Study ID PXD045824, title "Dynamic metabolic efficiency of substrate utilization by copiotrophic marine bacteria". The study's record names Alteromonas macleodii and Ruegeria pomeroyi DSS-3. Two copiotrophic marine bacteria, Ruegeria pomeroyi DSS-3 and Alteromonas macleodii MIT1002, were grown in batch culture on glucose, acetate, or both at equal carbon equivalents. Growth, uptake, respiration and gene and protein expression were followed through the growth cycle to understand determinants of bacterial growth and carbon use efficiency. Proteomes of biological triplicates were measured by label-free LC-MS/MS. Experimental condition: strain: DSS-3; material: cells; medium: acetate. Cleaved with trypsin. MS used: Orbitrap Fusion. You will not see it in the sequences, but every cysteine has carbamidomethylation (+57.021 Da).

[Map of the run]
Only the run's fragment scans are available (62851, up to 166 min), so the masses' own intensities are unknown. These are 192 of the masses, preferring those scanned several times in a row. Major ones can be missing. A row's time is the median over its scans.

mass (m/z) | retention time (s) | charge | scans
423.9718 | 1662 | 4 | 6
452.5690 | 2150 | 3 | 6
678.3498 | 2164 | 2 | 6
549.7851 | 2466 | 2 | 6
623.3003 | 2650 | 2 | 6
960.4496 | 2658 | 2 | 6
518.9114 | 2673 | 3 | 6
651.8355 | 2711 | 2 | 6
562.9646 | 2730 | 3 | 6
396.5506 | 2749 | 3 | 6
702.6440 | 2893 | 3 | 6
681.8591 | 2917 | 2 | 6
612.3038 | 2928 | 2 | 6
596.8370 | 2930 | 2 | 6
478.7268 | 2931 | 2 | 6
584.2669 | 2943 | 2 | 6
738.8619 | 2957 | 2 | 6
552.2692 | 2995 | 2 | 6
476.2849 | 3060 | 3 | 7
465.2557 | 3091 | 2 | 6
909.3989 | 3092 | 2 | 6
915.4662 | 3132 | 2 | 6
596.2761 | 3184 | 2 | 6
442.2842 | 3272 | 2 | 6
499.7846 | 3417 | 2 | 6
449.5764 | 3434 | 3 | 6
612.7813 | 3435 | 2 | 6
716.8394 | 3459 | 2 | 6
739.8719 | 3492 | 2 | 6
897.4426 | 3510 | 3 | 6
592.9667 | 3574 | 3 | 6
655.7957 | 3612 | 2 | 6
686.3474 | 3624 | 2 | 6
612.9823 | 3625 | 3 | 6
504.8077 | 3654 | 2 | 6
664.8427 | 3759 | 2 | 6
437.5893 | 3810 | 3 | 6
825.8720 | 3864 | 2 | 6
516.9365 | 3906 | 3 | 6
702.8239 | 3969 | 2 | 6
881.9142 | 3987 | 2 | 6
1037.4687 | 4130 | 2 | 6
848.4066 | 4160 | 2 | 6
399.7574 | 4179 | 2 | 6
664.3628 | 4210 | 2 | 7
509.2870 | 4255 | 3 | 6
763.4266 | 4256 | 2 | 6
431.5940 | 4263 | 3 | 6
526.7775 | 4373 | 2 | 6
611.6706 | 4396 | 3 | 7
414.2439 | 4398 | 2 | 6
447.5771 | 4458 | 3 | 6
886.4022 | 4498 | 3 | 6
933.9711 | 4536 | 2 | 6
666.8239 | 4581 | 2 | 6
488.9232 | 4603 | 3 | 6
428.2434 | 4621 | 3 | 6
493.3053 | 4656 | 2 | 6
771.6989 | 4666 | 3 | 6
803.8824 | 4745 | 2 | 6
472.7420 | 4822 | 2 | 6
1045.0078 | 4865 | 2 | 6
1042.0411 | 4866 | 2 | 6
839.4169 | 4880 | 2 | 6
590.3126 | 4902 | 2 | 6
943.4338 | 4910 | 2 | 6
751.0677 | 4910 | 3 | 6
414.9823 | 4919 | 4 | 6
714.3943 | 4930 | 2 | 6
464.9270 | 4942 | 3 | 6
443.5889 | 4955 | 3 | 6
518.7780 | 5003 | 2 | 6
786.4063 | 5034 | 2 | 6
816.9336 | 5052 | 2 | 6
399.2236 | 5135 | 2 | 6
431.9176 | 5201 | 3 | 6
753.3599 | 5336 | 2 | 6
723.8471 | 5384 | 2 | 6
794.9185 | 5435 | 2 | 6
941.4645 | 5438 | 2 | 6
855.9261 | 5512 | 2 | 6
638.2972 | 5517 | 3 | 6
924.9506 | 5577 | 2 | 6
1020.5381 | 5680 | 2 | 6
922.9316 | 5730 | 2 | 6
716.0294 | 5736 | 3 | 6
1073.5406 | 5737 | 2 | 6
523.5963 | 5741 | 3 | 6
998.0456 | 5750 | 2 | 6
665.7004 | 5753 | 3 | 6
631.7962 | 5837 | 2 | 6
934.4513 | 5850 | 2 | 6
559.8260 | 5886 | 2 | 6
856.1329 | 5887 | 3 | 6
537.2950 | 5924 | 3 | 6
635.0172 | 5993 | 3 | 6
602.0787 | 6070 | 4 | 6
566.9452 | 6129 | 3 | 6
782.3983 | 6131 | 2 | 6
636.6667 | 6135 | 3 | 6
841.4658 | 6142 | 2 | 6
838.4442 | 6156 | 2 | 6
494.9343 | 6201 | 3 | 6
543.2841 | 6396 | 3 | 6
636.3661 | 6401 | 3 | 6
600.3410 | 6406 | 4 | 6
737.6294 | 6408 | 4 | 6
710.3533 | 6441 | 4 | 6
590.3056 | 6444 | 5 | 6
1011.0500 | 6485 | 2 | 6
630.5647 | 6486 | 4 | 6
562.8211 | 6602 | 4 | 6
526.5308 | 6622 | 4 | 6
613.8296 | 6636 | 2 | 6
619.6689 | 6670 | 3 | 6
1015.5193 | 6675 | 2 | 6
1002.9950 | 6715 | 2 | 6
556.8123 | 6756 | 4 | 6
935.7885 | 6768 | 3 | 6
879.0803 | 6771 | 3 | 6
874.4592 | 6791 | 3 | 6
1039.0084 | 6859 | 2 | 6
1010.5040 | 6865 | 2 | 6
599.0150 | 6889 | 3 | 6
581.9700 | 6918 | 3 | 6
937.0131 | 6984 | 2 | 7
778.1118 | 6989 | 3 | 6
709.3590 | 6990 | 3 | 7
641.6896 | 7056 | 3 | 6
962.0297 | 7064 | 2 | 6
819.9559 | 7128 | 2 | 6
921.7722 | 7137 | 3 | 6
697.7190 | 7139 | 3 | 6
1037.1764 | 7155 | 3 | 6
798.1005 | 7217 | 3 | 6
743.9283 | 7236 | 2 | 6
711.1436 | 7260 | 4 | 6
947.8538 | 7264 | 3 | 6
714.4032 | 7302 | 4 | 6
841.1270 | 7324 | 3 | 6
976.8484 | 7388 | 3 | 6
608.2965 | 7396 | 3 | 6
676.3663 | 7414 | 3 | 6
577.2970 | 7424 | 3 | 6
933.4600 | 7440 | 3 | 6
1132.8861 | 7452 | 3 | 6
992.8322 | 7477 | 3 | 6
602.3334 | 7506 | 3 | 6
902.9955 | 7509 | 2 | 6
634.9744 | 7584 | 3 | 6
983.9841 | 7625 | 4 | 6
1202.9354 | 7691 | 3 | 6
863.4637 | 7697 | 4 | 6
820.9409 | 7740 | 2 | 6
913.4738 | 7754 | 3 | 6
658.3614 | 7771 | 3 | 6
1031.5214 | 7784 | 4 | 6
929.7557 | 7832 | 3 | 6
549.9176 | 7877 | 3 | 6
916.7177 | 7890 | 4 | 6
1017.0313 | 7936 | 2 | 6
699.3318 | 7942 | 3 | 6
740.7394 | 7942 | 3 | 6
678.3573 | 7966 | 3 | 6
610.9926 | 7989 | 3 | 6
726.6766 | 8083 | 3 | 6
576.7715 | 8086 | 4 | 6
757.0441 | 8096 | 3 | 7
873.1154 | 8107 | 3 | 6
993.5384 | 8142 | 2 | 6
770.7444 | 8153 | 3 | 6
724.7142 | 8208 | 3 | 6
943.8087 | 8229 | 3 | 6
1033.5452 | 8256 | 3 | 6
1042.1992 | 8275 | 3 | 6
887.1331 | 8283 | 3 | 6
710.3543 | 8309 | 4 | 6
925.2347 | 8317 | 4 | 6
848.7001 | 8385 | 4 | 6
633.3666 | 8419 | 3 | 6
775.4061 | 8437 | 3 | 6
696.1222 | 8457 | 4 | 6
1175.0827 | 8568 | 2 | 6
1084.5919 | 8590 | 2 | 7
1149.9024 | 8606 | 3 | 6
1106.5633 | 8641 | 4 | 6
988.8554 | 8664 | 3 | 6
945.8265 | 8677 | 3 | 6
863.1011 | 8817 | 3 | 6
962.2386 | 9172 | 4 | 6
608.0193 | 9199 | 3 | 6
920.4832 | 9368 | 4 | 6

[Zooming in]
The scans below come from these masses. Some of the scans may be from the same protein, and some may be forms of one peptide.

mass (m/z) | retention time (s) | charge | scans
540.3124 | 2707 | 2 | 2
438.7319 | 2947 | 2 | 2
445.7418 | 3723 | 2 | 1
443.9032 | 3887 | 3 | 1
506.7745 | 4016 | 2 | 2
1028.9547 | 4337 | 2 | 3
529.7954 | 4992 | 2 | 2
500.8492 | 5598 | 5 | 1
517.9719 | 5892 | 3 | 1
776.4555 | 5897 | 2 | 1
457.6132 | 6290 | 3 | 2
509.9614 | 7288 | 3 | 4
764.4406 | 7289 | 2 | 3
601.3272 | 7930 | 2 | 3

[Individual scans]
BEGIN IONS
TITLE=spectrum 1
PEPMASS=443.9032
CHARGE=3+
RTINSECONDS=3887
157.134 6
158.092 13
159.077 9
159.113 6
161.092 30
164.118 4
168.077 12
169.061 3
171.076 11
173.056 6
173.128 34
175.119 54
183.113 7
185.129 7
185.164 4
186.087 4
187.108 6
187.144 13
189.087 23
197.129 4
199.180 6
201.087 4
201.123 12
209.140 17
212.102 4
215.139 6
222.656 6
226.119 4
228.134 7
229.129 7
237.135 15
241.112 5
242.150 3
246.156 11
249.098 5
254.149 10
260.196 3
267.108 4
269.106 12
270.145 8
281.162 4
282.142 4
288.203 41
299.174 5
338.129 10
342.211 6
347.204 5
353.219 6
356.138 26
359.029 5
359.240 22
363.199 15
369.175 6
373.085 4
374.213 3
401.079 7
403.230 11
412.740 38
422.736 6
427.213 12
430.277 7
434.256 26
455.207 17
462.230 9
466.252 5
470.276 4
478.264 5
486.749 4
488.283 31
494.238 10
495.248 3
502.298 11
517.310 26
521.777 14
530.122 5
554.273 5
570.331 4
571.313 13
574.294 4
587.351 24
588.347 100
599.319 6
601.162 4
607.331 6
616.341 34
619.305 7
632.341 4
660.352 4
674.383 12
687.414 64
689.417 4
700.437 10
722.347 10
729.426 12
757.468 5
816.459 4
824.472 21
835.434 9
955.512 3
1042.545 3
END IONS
Fragment ions: y1 = 175.119, y2 = 246.156, y3 = 359.240, y4 = 430.277, y5 = 517.310, y6 = 588.347, y7 = 687.414, y8 = 824.472, y8^2 = 412.740, y9 = 955.512, y9^2 = 478.264, y10 = 1042.545, y10^2 = 521.777, y11^2 = 571.313, b2 = 189.087, y1-17 = 158.092, y2-17 = 229.129, y3-17 = 342.211, y6-18 = 570.331, b2-18 = 171.076, b3-18 = 270.145, a2 = 161.092, AL-28 internal = 157.134, AS internal = 159.077, VS-28 internal = 159.113, TV-28 internal = 173.128, TV-18 internal = 183.113, AL internal = 185.129, VS internal = 187.108, TV internal = 201.123, HV-28 internal = 209.140, HV internal = 237.135, MH-28 internal = 241.112, MH internal = 269.106, SMH-18 internal = 338.129, SMH internal = 356.138, VSMH internal = 455.207
Best candidate: STVSMHVASALAR
Probability: 99%

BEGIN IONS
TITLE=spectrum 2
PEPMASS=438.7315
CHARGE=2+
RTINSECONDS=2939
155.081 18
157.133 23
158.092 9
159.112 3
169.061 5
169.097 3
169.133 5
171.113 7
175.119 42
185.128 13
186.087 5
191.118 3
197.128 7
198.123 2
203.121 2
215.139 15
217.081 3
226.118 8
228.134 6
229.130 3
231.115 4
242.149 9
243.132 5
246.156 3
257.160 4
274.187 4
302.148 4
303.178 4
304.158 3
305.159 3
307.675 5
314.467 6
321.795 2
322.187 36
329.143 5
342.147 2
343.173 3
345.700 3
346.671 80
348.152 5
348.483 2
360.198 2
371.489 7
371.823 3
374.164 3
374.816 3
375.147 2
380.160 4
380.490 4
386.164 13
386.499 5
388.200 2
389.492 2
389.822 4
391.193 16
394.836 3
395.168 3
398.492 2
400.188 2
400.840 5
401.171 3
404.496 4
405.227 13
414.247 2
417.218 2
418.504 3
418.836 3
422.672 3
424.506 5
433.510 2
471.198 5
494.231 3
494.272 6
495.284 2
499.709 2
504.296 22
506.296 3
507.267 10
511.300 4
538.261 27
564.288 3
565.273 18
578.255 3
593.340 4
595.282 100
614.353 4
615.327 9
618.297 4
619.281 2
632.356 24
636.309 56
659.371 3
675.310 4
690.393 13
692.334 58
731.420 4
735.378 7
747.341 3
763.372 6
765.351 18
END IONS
Fragment ions: y1 = 175.119, y2 = 304.158, y3 = 391.193, y4 = 538.261, y5 = 595.282, y6 = 692.334, y6^2 = 346.671, y7 = 763.372, b2 = 185.128, y1-17 = 158.092, y3-17 = 374.164, y5-17 = 578.255, y6-17 = 675.310, a2 = 157.133, PG internal = 155.081, AP internal = 169.097, SE internal = 217.081, APG internal = 226.118, PGF internal = 302.148
Best candidate: IAPGFSER
Probability: 99%
Likely also present: LEEFNAR (2+, m/z 439.72): b2 = 243.132, y2 = 246.156, y3 = 360.198, y4 = 507.267, y5 = 636.309, y6 = 765.351

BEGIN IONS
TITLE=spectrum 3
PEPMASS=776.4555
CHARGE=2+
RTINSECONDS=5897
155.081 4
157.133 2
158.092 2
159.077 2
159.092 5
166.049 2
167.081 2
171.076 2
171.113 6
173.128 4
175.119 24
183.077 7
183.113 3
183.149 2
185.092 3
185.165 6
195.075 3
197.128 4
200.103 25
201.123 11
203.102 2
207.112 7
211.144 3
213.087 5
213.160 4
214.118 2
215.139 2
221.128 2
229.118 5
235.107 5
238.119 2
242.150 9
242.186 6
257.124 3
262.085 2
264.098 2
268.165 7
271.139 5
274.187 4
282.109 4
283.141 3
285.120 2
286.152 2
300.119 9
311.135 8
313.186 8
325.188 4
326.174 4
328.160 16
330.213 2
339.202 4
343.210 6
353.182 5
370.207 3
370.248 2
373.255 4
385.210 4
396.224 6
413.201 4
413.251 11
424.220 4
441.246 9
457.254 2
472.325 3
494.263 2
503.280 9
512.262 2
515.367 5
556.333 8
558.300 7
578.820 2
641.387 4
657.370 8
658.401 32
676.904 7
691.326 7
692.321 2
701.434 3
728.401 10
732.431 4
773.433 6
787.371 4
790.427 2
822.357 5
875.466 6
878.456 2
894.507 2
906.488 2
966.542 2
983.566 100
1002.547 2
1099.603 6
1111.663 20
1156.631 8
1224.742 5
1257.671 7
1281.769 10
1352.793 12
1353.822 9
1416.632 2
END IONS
Fragment ions: y1 = 175.119, y2 = 274.187, y3 = 373.255, y4 = 472.325, y5 = 658.401, y6 = 773.433, y8 = 983.566, y9 = 1111.663, y9^2 = 556.333, y10 = 1224.742, y11 = 1281.769, y11^2 = 641.387, y12 = 1352.793, y12^2 = 676.904, b2 = 200.103, b3 = 271.139, b4 = 328.160, b5 = 441.246, b9 = 894.507, y1-17 = 158.092, y8-17 = 966.542, b2-17 = 183.077, b4-17 = 311.135, b5-17 = 424.220, b7-17^2 = 325.188, a5 = 413.251, GL internal = 171.113, PI-28 internal = 183.149, ID-28 internal = 201.123, PI internal = 211.144, ID internal = 229.118, AGL internal = 242.150, LK internal = 242.186, QAG internal = 257.124, WV internal = 286.152, QAGL internal = 370.207, immonium W = 159.092
Best candidate: AQAGLKPIDWVVVR
Probability: 99%
Likely also present: ETSLVECTFTGPSDVADLKVR (3+, m/z 775.39): y4 = 515.367, y6 = 701.434, y10 = 1099.603, y11 = 1156.631, y12 = 1257.671

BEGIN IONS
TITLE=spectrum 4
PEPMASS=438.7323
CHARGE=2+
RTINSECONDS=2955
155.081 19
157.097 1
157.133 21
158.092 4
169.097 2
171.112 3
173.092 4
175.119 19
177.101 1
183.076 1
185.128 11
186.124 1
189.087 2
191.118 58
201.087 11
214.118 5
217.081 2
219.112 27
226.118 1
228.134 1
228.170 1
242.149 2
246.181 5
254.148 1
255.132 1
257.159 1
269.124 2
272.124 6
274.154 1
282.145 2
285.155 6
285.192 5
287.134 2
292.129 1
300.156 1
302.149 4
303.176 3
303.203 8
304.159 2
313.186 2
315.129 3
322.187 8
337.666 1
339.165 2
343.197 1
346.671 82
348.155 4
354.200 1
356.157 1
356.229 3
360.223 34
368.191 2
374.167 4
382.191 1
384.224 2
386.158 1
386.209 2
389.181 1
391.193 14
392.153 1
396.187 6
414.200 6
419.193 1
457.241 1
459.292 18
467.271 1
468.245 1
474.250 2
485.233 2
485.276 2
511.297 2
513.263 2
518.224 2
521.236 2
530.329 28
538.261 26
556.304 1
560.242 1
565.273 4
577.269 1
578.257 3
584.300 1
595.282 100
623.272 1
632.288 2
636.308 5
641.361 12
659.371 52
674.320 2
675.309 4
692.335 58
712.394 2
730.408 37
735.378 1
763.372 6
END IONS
Same precursor as scan 2 and at about the same time. Recurring here: that scan's y1, y2, y3, y4, y5, y6, y6^2 and y7.
Fragment ions: y1 = 175.119, y2 = 304.159, y3 = 391.193, y4 = 538.261, y5 = 595.282, y6 = 692.335, y6^2 = 346.671, y7 = 763.372, y7^2 = 382.191, b2 = 185.128, y1-17 = 158.092, y2-17 = 287.134, y3-17 = 374.167, y4-17 = 521.236, y5-18 = 577.269, y5-17 = 578.257, y6-18 = 674.320, y6-17 = 675.309, y6-18^2 = 337.666, a2 = 157.133, PG internal = 155.081, AP internal = 169.097, SE-28 internal = 189.087, SE internal = 217.081, APG internal = 226.118, GFS internal = 292.129, PGF internal = 302.149, PGFS internal = 389.181, PGFSE internal = 518.224
Best candidate: IAPGFSER
Probability: 99%
Likely also present: FAEAVGGVK (2+, m/z 439.24): b2 = 219.112, y2 = 246.181, y3 = 303.203, b3 = 348.155, y4 = 360.223, b4 = 419.193, y5 = 459.292, y6 = 530.329, y7 = 659.371, y8 = 730.408

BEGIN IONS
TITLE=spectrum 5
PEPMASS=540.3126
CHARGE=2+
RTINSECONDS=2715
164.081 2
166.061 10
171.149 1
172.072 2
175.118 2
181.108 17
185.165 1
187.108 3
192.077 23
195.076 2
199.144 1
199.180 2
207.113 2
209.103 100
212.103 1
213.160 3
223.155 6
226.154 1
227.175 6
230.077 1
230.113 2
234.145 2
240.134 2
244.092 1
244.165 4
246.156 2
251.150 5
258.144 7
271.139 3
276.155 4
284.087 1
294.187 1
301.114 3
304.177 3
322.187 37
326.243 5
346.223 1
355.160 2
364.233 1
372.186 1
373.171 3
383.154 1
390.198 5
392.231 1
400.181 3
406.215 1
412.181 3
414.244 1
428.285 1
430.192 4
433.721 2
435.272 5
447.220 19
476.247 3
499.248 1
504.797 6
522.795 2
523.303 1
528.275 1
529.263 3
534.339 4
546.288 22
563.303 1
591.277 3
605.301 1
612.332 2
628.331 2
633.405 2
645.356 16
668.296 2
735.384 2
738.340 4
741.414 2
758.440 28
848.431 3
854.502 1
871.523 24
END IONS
Fragment ions: y2 = 276.155, y3 = 390.198, y4 = 447.220, y5 = 546.288, y6 = 645.356, y7 = 758.440, y8 = 871.523, y9^2 = 504.797, b2 = 209.103, b3 = 322.187, b4 = 435.272, b5 = 534.339, b6 = 633.405, y2-18 = 258.144, y3-18 = 372.186, y3-17 = 373.171, y4-17 = 430.192, y5-18 = 528.275, y5-17 = 529.263, y6-17 = 628.331, y7-17 = 741.414, y8-17 = 854.502, b3-18 = 304.177, a2 = 181.108, VV-28 internal = 171.149, GN internal = 172.072, IV-28 internal = 185.165, VV internal = 199.144, II-28 internal = 199.180, IV internal = 213.160, HI-28 internal = 223.155, II internal = 227.175, NE internal = 244.092, HI internal = 251.150, VGN internal = 271.139, GNE internal = 301.114, IIV internal = 326.243, HII internal = 364.233, VGNE internal = 400.181
Best candidate: AHIIVVGNEK
Probability: 99%

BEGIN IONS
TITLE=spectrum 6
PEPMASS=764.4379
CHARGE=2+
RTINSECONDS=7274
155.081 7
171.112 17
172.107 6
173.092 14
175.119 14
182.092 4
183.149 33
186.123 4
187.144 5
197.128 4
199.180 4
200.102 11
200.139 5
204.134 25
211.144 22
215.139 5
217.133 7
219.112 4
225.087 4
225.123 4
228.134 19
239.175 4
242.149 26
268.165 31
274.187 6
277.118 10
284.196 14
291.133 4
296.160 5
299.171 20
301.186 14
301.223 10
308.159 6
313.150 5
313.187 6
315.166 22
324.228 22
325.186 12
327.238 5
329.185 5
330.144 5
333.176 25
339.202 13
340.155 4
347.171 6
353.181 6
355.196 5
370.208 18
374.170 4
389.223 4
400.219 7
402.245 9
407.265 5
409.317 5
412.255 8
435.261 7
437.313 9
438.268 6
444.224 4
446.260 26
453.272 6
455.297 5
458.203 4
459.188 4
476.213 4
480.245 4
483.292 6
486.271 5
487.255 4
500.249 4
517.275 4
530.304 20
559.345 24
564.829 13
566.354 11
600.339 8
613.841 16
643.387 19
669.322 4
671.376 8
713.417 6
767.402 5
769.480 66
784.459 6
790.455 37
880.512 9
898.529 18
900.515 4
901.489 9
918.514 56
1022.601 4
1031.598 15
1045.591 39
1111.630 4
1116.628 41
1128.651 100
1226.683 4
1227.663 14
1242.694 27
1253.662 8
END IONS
Fragment ions: y1 = 175.119, y2 = 274.187, y3 = 402.245, y4 = 530.304, y5 = 643.387, y6 = 790.455, y7 = 918.514, y8 = 1031.598, y9 = 1128.651, y9^2 = 564.829, y10 = 1242.694, b2 = 173.092, b4 = 400.219, y7-17 = 901.489, y9-17 = 1111.630, b2-18 = 155.081, b3-18 = 268.165, b5-17 = 480.245, INP internal = 325.186, PIQ internal = 339.202, IQQ internal = 370.208, INPI internal = 438.268, PIQF internal = 486.271, QFIQ internal = 517.275
Best candidate: ATINPIQFIQQVR
Probability: 99%
Likely also present: LGIQAFEPILIEGK (2+, m/z 764.44): b2 = 171.112, y2 = 204.134, b3 = 284.196, y3 = 333.176, b4 = 412.255, y4 = 446.260, b5 = 483.292, y5 = 559.345, y7 = 769.480, y8 = 898.529, y9 = 1045.591, y10 = 1116.628

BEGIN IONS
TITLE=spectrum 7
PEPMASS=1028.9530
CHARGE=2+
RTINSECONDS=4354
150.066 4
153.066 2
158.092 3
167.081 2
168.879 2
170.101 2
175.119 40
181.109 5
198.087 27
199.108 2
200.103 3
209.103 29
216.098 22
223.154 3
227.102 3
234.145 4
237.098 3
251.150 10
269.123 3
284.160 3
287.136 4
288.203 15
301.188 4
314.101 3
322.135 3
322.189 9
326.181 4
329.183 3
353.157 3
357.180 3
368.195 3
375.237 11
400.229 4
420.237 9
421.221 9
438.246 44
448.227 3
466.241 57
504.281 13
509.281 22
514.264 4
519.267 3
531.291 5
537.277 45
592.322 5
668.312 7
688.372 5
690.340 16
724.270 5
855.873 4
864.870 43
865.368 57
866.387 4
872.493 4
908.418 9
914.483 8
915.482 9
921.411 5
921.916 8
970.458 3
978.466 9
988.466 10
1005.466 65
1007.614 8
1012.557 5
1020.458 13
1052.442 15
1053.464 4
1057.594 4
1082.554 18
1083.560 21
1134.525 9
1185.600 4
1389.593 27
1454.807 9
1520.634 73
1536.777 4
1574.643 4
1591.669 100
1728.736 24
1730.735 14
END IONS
Fragment ions: nothing assigned
Best candidate: no reliable match

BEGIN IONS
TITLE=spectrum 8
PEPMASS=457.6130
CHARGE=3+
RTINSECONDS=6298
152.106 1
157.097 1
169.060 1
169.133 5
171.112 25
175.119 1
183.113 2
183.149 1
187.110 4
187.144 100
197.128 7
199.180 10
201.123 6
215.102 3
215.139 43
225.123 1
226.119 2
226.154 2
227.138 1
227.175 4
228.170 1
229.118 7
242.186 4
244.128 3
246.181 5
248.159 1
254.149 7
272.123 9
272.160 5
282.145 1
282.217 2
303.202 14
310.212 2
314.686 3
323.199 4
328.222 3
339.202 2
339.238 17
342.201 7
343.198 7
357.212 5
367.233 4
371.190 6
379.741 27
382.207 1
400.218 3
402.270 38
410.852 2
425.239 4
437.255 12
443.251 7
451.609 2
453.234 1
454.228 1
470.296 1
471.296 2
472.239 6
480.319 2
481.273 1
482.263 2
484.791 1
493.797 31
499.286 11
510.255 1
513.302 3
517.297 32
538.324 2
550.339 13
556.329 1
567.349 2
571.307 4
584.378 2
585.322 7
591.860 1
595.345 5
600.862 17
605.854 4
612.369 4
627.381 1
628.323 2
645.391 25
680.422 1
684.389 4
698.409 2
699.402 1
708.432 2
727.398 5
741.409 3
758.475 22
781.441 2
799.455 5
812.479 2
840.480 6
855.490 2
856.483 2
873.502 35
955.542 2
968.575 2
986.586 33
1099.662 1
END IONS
Fragment ions: y2 = 246.181, y3 = 303.202, y3^2 = 152.106, y4 = 402.270, y5 = 517.297, y6 = 645.391, y6^2 = 323.199, y7 = 758.475, y7^2 = 379.741, y8 = 873.502, y8^2 = 437.255, y9 = 986.586, y9^2 = 493.797, y10 = 1099.662, y10^2 = 550.339, y11^2 = 600.862, b2 = 171.112, b3 = 272.160, y2-18 = 228.170, y5-18 = 499.286, y6-18 = 627.381, y6-17^2 = 314.686, y8-18 = 855.490, y8-17 = 856.483, y9-18 = 968.575, y9-18^2 = 484.791, y11-18^2 = 591.860, b3-18 = 254.149, b4-18 = 367.233, b5-18 = 480.319, b6-18 = 595.345, b7-18 = 708.432, parent-18^3 = 451.609, VG internal = 157.097, LT-28 internal = 187.144, LT-18 internal = 197.128, LL-28 internal = 199.180, LD-28 internal = 201.123, DV internal = 215.102, LT internal = 215.139, LL internal = 227.175, LD internal = 229.118, LK internal = 242.186, KD internal = 244.128, DVG internal = 272.123, LTL-18 internal = 310.212, LTL internal = 328.222, LLD internal = 342.201, KDV internal = 343.198, DLK internal = 357.212, DVGV internal = 371.190, KDVG internal = 400.218, TLLD internal = 443.251, LDLK internal = 470.296, DLKD internal = 472.239
Best candidate: GLTLLDLKDVGVK
Probability: 99%

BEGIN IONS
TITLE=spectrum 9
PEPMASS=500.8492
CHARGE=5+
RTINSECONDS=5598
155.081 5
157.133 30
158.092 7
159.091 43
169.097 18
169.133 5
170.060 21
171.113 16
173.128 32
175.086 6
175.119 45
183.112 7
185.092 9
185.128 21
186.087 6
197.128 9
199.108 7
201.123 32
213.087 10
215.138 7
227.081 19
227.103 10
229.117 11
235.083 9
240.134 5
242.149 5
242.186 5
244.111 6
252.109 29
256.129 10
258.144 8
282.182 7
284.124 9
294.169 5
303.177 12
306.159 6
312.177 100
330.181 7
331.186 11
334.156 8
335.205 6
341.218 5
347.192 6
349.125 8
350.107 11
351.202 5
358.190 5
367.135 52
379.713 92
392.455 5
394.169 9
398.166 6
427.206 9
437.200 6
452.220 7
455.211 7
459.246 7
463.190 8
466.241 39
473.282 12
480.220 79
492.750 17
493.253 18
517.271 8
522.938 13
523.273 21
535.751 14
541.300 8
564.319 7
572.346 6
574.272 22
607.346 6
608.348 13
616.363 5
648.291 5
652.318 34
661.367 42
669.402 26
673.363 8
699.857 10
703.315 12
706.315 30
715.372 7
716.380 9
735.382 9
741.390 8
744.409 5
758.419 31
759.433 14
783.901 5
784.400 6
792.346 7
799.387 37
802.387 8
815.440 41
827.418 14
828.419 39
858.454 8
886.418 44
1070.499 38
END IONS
Fragment ions: y1 = 175.119, y2 = 312.177, y3 = 427.206, y4 = 574.272, y9 = 1070.499, y9^2 = 535.751, y12^2 = 699.857, y13^2 = 735.382, y14^2 = 783.901, y14^3 = 522.938, b2 = 252.109, b3 = 367.135, b4 = 480.220, b6 = 706.315, y1-17 = 158.092, y2-18 = 294.169, b2-17 = 235.083, b3-18 = 349.125, b3-17 = 350.107, b4-17 = 463.190, PAS internal = 256.129, DPA internal = 284.124, PGEN internal = 398.166, DLPE internal = 455.211, y14^3 iso1 = 523.273, y14^2 iso1 = 784.400
Best candidate: NHDLPEIDPASLKPGENVFDHR
Probability: 99%
Likely also present: ISFWYGAR (2+, m/z 500.26): b2 = 201.123, y3 = 303.177, y4 = 466.241, y5 = 652.318, y6 = 799.387, y7 = 886.418

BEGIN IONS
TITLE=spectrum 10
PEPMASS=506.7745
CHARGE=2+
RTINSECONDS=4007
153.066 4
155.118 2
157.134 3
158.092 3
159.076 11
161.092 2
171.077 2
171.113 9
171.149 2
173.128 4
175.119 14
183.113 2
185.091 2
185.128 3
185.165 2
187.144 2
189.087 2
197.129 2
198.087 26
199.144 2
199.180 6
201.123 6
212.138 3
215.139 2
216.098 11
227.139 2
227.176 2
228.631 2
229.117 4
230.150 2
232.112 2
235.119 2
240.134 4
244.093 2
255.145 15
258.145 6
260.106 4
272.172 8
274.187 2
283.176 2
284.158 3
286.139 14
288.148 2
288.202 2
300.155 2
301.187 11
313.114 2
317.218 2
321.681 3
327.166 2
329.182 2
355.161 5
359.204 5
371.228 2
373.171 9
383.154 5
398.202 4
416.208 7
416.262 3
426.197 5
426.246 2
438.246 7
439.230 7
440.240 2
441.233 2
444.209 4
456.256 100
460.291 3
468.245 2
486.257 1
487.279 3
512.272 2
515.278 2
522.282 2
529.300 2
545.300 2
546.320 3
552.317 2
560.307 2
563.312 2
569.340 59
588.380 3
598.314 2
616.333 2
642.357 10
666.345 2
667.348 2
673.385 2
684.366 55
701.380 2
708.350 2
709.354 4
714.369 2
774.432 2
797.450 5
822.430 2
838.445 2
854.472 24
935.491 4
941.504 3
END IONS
Fragment ions: y1 = 175.119, y2 = 272.172, y3 = 359.204, y4 = 456.256, y5 = 569.340, y6 = 684.366, y7 = 797.450, y8 = 854.472, y9 = 941.504, b2 = 159.076, b3 = 216.098, b4 = 329.182, b5 = 444.209, y1-17 = 158.092, y2-17 = 255.145, y4-18 = 438.246, y4-17 = 439.230, y5-17 = 552.317, b3-18 = 198.087, b5-18 = 426.197, a4 = 301.187, GL internal = 171.113, PS internal = 185.091, LD-28 internal = 201.123, LD internal = 229.117, SGL-18 internal = 240.134, SGL internal = 258.145, GLD internal = 286.139, SGLD internal = 373.171
Best candidate: ASGLDLPSPR
Probability: 99%

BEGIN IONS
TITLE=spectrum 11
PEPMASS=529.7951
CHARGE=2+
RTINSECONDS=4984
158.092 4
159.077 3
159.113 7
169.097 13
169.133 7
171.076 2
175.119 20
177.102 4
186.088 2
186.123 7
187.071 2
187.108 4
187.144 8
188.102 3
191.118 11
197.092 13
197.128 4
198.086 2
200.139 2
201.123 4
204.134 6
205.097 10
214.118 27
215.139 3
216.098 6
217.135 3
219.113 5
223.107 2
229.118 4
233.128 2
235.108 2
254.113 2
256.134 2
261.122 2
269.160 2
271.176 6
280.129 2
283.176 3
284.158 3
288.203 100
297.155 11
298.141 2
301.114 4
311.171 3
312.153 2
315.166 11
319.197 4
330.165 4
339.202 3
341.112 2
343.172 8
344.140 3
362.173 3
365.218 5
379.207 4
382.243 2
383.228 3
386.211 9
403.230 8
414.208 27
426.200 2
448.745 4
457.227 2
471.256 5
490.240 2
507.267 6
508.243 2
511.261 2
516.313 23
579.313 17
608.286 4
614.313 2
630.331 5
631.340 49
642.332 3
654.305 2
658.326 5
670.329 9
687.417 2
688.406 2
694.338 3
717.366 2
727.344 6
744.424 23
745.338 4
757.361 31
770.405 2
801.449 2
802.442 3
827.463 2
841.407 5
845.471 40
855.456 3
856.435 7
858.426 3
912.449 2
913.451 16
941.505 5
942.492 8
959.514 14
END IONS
Fragment ions: y1 = 175.119, y2 = 288.203, y3 = 403.230, y4 = 516.313, y5 = 631.340, y6 = 744.424, y7 = 845.471, y8 = 959.514, b2 = 214.118, b3 = 315.166, y1-17 = 158.092, y2-17 = 271.176, y5-17 = 614.313, y7-18 = 827.463, y8-18 = 941.505, y8-17 = 942.492, y8-18^2 = 471.256, b2-17 = 197.092, b3-18 = 297.155, b3-17 = 298.141, a2 = 186.123, TL-28 internal = 187.144, NT-28 internal = 188.102, TL-18 internal = 197.128, NT-18 internal = 198.086, LD-28 internal = 201.123, TL internal = 215.139, NT internal = 216.098, LD internal = 229.118, TLD-18 internal = 312.153, TLD internal = 330.165, LDLD internal = 457.227
Best candidate: VNTLDLDLR
Probability: 99%
Likely also present: FGVSYQGFR (2+, m/z 530.76): b2 = 205.097, y3 = 379.207, y4 = 507.267, y5 = 670.329, y6 = 757.361, y7 = 856.435, y8 = 913.451

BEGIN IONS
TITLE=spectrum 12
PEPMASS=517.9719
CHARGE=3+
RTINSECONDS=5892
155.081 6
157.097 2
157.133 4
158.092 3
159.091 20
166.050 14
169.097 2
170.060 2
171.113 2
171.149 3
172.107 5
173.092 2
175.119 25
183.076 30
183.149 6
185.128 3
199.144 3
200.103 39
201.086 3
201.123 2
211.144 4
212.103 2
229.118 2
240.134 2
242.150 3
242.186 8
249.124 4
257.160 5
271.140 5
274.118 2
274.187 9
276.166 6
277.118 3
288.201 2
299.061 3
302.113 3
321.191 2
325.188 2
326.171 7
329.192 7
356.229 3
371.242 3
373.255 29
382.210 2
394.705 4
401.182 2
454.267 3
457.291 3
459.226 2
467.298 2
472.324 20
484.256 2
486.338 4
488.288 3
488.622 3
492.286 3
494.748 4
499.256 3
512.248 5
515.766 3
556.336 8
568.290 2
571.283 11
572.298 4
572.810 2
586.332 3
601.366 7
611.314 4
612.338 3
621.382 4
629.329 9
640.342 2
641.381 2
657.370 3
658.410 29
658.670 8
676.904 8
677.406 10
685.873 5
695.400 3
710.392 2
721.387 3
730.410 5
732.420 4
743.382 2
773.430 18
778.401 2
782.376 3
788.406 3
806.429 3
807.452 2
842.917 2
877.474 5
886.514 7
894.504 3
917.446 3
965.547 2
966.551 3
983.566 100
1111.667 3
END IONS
The same neutral mass as scan 3, at another charge and at about the same time. Shared peaks include that scan's y3, y4, y6, y8, y9, y9^2, y11^2 and y12^2.
Fragment ions: y1 = 175.119, y2 = 274.187, y3 = 373.255, y4 = 472.324, y6 = 773.430, y7 = 886.514, y8 = 983.566, y8^2 = 492.286, y9 = 1111.667, y9^2 = 556.336, y11^2 = 641.381, y12^2 = 676.904, b2 = 200.103, b3 = 271.140, b9 = 894.504, y1-17 = 158.092, y2-17 = 257.160, y3-17 = 356.229, y5-17^2 = 321.191, y8-18 = 965.547, y13-17^2 = 732.420, b2-17 = 183.076, b6-18^2 = 276.166, b7-17^2 = 325.188, b9-17 = 877.474, a2 = 172.107, GL internal = 171.113, VV-28 internal = 171.149, PI-28 internal = 183.149, VV internal = 199.144, ID-28 internal = 201.123, PI internal = 211.144, ID internal = 229.118, AGL internal = 242.150, LK internal = 242.186, DW-28 internal = 274.118, DW internal = 302.113, PID internal = 326.171, DWV internal = 401.182, KPID internal = 454.267, PIDW internal = 512.248, PIDWV internal = 611.314, immonium W = 159.091, y12^2 iso1 = 677.406
Best candidate: AQAGLKPIDWVVVR
Probability: 99%
Likely also present: GRELDPNWLAEMAEKPGR (4+, m/z 518.01): y3 = 329.192, y4 = 457.291, b5 = 571.283, y5 = 586.332, y6 = 657.370, b7 = 782.376, y7 = 788.406, y8 = 917.446

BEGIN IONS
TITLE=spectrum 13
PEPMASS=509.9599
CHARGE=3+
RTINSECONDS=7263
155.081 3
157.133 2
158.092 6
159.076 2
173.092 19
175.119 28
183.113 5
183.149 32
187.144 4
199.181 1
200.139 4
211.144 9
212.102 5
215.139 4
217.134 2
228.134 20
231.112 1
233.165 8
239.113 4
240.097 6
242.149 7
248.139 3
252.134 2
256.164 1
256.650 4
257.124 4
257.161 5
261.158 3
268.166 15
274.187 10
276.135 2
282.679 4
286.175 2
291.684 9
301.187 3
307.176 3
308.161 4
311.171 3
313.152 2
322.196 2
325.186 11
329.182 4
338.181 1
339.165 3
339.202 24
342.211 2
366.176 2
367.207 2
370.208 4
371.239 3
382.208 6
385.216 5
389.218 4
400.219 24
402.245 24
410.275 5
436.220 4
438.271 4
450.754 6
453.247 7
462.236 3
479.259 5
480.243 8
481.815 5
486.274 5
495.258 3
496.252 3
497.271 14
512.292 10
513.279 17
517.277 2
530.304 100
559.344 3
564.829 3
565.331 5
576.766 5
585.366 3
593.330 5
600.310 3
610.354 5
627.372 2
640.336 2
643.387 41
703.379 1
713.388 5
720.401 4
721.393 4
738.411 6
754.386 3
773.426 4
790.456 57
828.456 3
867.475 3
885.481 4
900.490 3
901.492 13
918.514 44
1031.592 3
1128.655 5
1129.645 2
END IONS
Same neutral mass as scan 6, at another charge and at about the same time. The peaks in common include that scan's y3, y4, y5, y6, y7, y8, y9 and y9^2.
Fragment ions: y1 = 175.119, y2 = 274.187, y3 = 402.245, y4 = 530.304, y5 = 643.387, y5^2 = 322.196, y6 = 790.456, y7 = 918.514, y8 = 1031.592, y9 = 1128.655, y9^2 = 564.829, b2 = 173.092, b3 = 286.175, b4 = 400.219, b5 = 497.271, b6 = 610.354, b7 = 738.411, b8 = 885.481, y1-17 = 158.092, y2-17 = 257.161, y3-17 = 385.216, y4-18 = 512.292, y4-17 = 513.279, y6-17 = 773.426, y7-17 = 901.492, b2-18 = 155.081, b3-18 = 268.166, b4-18 = 382.208, b5-18 = 479.259, b5-17 = 480.243, b6-17 = 593.330, b7-18 = 720.401, b7-17 = 721.393, b8-18 = 867.475, PI-28 internal = 183.149, TI-28 internal = 187.144, IN-28 internal = 200.139, PI internal = 211.144, NP internal = 212.102, TI internal = 215.139, IN internal = 228.134, FI-28 internal = 233.165, IQ internal = 242.149, QF-28 internal = 248.139, QQ internal = 257.124, FI internal = 261.158, QF internal = 276.135, TIN-18 internal = 311.171, INP internal = 325.186, TIN internal = 329.182, PIQ internal = 339.202, IQQ internal = 370.208, IQF internal = 389.218, INPI internal = 438.271, NPIQ internal = 453.247, PIQF internal = 486.274, QFIQ internal = 517.277
Best candidate: ATINPIQFIQQVR
Probability: 99%

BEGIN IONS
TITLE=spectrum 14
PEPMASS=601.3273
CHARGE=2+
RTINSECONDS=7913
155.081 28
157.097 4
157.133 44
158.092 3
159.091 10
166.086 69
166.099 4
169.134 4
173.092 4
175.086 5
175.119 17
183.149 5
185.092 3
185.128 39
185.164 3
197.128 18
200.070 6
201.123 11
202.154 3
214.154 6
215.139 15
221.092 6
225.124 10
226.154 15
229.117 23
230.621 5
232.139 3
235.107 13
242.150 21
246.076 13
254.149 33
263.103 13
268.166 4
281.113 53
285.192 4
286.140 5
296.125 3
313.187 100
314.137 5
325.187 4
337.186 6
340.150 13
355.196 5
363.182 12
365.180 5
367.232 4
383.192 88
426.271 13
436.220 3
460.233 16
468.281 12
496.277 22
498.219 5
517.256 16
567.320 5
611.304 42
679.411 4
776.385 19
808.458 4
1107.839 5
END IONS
Fragment ions: y1 = 166.086, y2 = 281.113, y7 = 776.385, b2 = 185.128, b3 = 313.187, b4 = 426.271, b7 = 679.411, b8 = 808.458, y2-18 = 263.103, a2 = 157.133, a3 = 285.192, PGV internal = 254.149, LPG internal = 268.166, GVE internal = 286.140, LPGV internal = 367.232, PGVE internal = 383.192, PGVEI internal = 496.277, PGVEID internal = 611.304
Best candidate: ALQLPGVEIDF
Probability: 99%

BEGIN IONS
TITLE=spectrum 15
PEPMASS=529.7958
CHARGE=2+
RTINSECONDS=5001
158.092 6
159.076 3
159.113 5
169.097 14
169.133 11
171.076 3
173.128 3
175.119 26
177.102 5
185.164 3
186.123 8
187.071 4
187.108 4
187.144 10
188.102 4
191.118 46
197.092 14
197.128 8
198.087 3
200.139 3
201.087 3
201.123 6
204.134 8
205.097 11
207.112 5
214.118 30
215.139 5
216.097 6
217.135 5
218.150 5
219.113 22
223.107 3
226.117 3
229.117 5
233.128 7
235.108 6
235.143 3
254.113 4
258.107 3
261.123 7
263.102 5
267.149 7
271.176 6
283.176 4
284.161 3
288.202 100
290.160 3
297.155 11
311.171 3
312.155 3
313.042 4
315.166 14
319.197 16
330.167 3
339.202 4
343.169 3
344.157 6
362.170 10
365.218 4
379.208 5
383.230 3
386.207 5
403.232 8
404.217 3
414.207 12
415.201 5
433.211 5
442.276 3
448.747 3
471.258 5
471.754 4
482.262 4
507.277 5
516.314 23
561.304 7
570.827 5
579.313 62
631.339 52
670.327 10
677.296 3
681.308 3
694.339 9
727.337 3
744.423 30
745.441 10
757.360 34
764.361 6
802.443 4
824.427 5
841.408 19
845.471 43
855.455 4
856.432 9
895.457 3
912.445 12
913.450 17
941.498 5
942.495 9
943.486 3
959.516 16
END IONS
Same precursor as scan 11 and at about the same time. Recurring here: that scan's y1, y2, y3, y4, y5, y6, y7 and y8.
Fragment ions: y1 = 175.119, y2 = 288.202, y3 = 403.232, y4 = 516.314, y5 = 631.339, y6 = 744.423, y7 = 845.471, y8 = 959.516, b2 = 214.118, b3 = 315.166, y1-17 = 158.092, y2-17 = 271.176, y3-17 = 386.207, y8-18 = 941.498, y8-17 = 942.495, y8-18^2 = 471.258, b2-17 = 197.092, b3-18 = 297.155, a2 = 186.123, TL-28 internal = 187.144, NT-28 internal = 188.102, TL-18 internal = 197.128, NT-18 internal = 198.087, LD-28 internal = 201.123, TL internal = 215.139, NT internal = 216.097, LD internal = 229.117, TLD-18 internal = 312.155, TLD internal = 330.167
Best candidate: VNTLDLDLR
Probability: 99%
Likely also present: FGVSYQGFR (2+, m/z 530.76): b2 = 205.097, y3 = 379.208, y5 = 670.327, y6 = 757.360, y7 = 856.432, y8 = 913.450

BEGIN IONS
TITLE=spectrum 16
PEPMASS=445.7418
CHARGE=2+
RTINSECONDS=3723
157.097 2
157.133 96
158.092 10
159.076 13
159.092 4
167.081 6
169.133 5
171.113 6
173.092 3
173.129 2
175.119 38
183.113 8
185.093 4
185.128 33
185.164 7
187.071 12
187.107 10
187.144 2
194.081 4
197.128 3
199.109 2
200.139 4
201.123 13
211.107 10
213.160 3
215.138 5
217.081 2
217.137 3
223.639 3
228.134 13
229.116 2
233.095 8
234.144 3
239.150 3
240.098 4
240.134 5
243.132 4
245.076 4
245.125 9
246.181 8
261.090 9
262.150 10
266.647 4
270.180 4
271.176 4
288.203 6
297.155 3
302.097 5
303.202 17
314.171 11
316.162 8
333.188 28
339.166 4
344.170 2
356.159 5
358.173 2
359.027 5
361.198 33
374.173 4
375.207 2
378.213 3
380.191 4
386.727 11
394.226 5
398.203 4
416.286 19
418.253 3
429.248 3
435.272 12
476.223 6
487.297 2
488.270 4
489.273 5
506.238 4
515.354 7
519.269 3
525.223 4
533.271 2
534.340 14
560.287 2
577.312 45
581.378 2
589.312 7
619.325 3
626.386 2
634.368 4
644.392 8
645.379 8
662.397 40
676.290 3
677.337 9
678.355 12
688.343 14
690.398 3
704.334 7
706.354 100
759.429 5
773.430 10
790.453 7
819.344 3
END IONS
Fragment ions: y1 = 175.119, y2 = 262.150, y3 = 333.188, y4^2 = 223.639, y5 = 577.312, y6 = 706.354, b2 = 185.128, b3 = 314.171, y1-17 = 158.092, y2-17 = 245.125, y3-17 = 316.162, y4-17 = 429.248, y5-17 = 560.287, y6-18 = 688.343, a2 = 157.133, AS internal = 159.076, IE-28 internal = 215.138, EM-28 internal = 233.095, IE internal = 243.132, EM internal = 261.090, IEM internal = 374.173
Best candidate: AIEMLASR
Probability: 99%
Likely also present: QKGTYDEVLGVK (3+, m/z 446.24): y2 = 246.181, y3 = 303.202, y4 = 416.286, y5 = 515.354, y6 = 644.392, y7 = 759.429

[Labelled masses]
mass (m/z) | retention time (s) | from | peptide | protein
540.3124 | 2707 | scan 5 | AHIIVVGNEK | ATPase MipZ (Q5LVL1)
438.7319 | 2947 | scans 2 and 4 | IAPGFSER | ATPase MipZ (Q5LVL1)
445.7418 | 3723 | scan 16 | AIEMLASR | ATPase MipZ (Q5LVL1)
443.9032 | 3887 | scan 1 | STVSMHVASALAR | ATPase MipZ (Q5LVL1)
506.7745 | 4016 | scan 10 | ASGLDLPSPR | ATPase MipZ (Q5LVL1)
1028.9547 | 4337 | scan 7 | unknown | -
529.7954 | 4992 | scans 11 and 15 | VNTLDLDLR | ATPase MipZ (Q5LVL1)
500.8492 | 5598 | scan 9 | NHDLPEIDPASLKPGENVFDHR | ATPase MipZ (Q5LVL1)
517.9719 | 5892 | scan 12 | AQAGLKPIDWVVVR | ATPase MipZ (Q5LVL1)
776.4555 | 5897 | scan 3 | AQAGLKPIDWVVVR | ATPase MipZ (Q5LVL1)
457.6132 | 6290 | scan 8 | GLTLLDLKDVGVK | ATPase MipZ (Q5LVL1)
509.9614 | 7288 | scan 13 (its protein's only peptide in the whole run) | ATINPIQFIQQVR | secE (rests on one peptide)
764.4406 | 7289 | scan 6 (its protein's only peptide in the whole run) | ATINPIQFIQQVR | secE (rests on one peptide)
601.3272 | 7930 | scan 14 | ALQLPGVEIDF | ATPase MipZ (Q5LVL1)

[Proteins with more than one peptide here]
- Scans 1, 2, 3, 4, 5, 8, 9, 10, 11, 12, 14, 15 and 16: 10 peptides of ATPase MipZ (SPO0689, Q5LVL1). These scans cover residues 2-11, 17-29, 34-42, 59-90, 169-182, 199-206, 211-218, 228-240 and 259-269 of its 269 residues.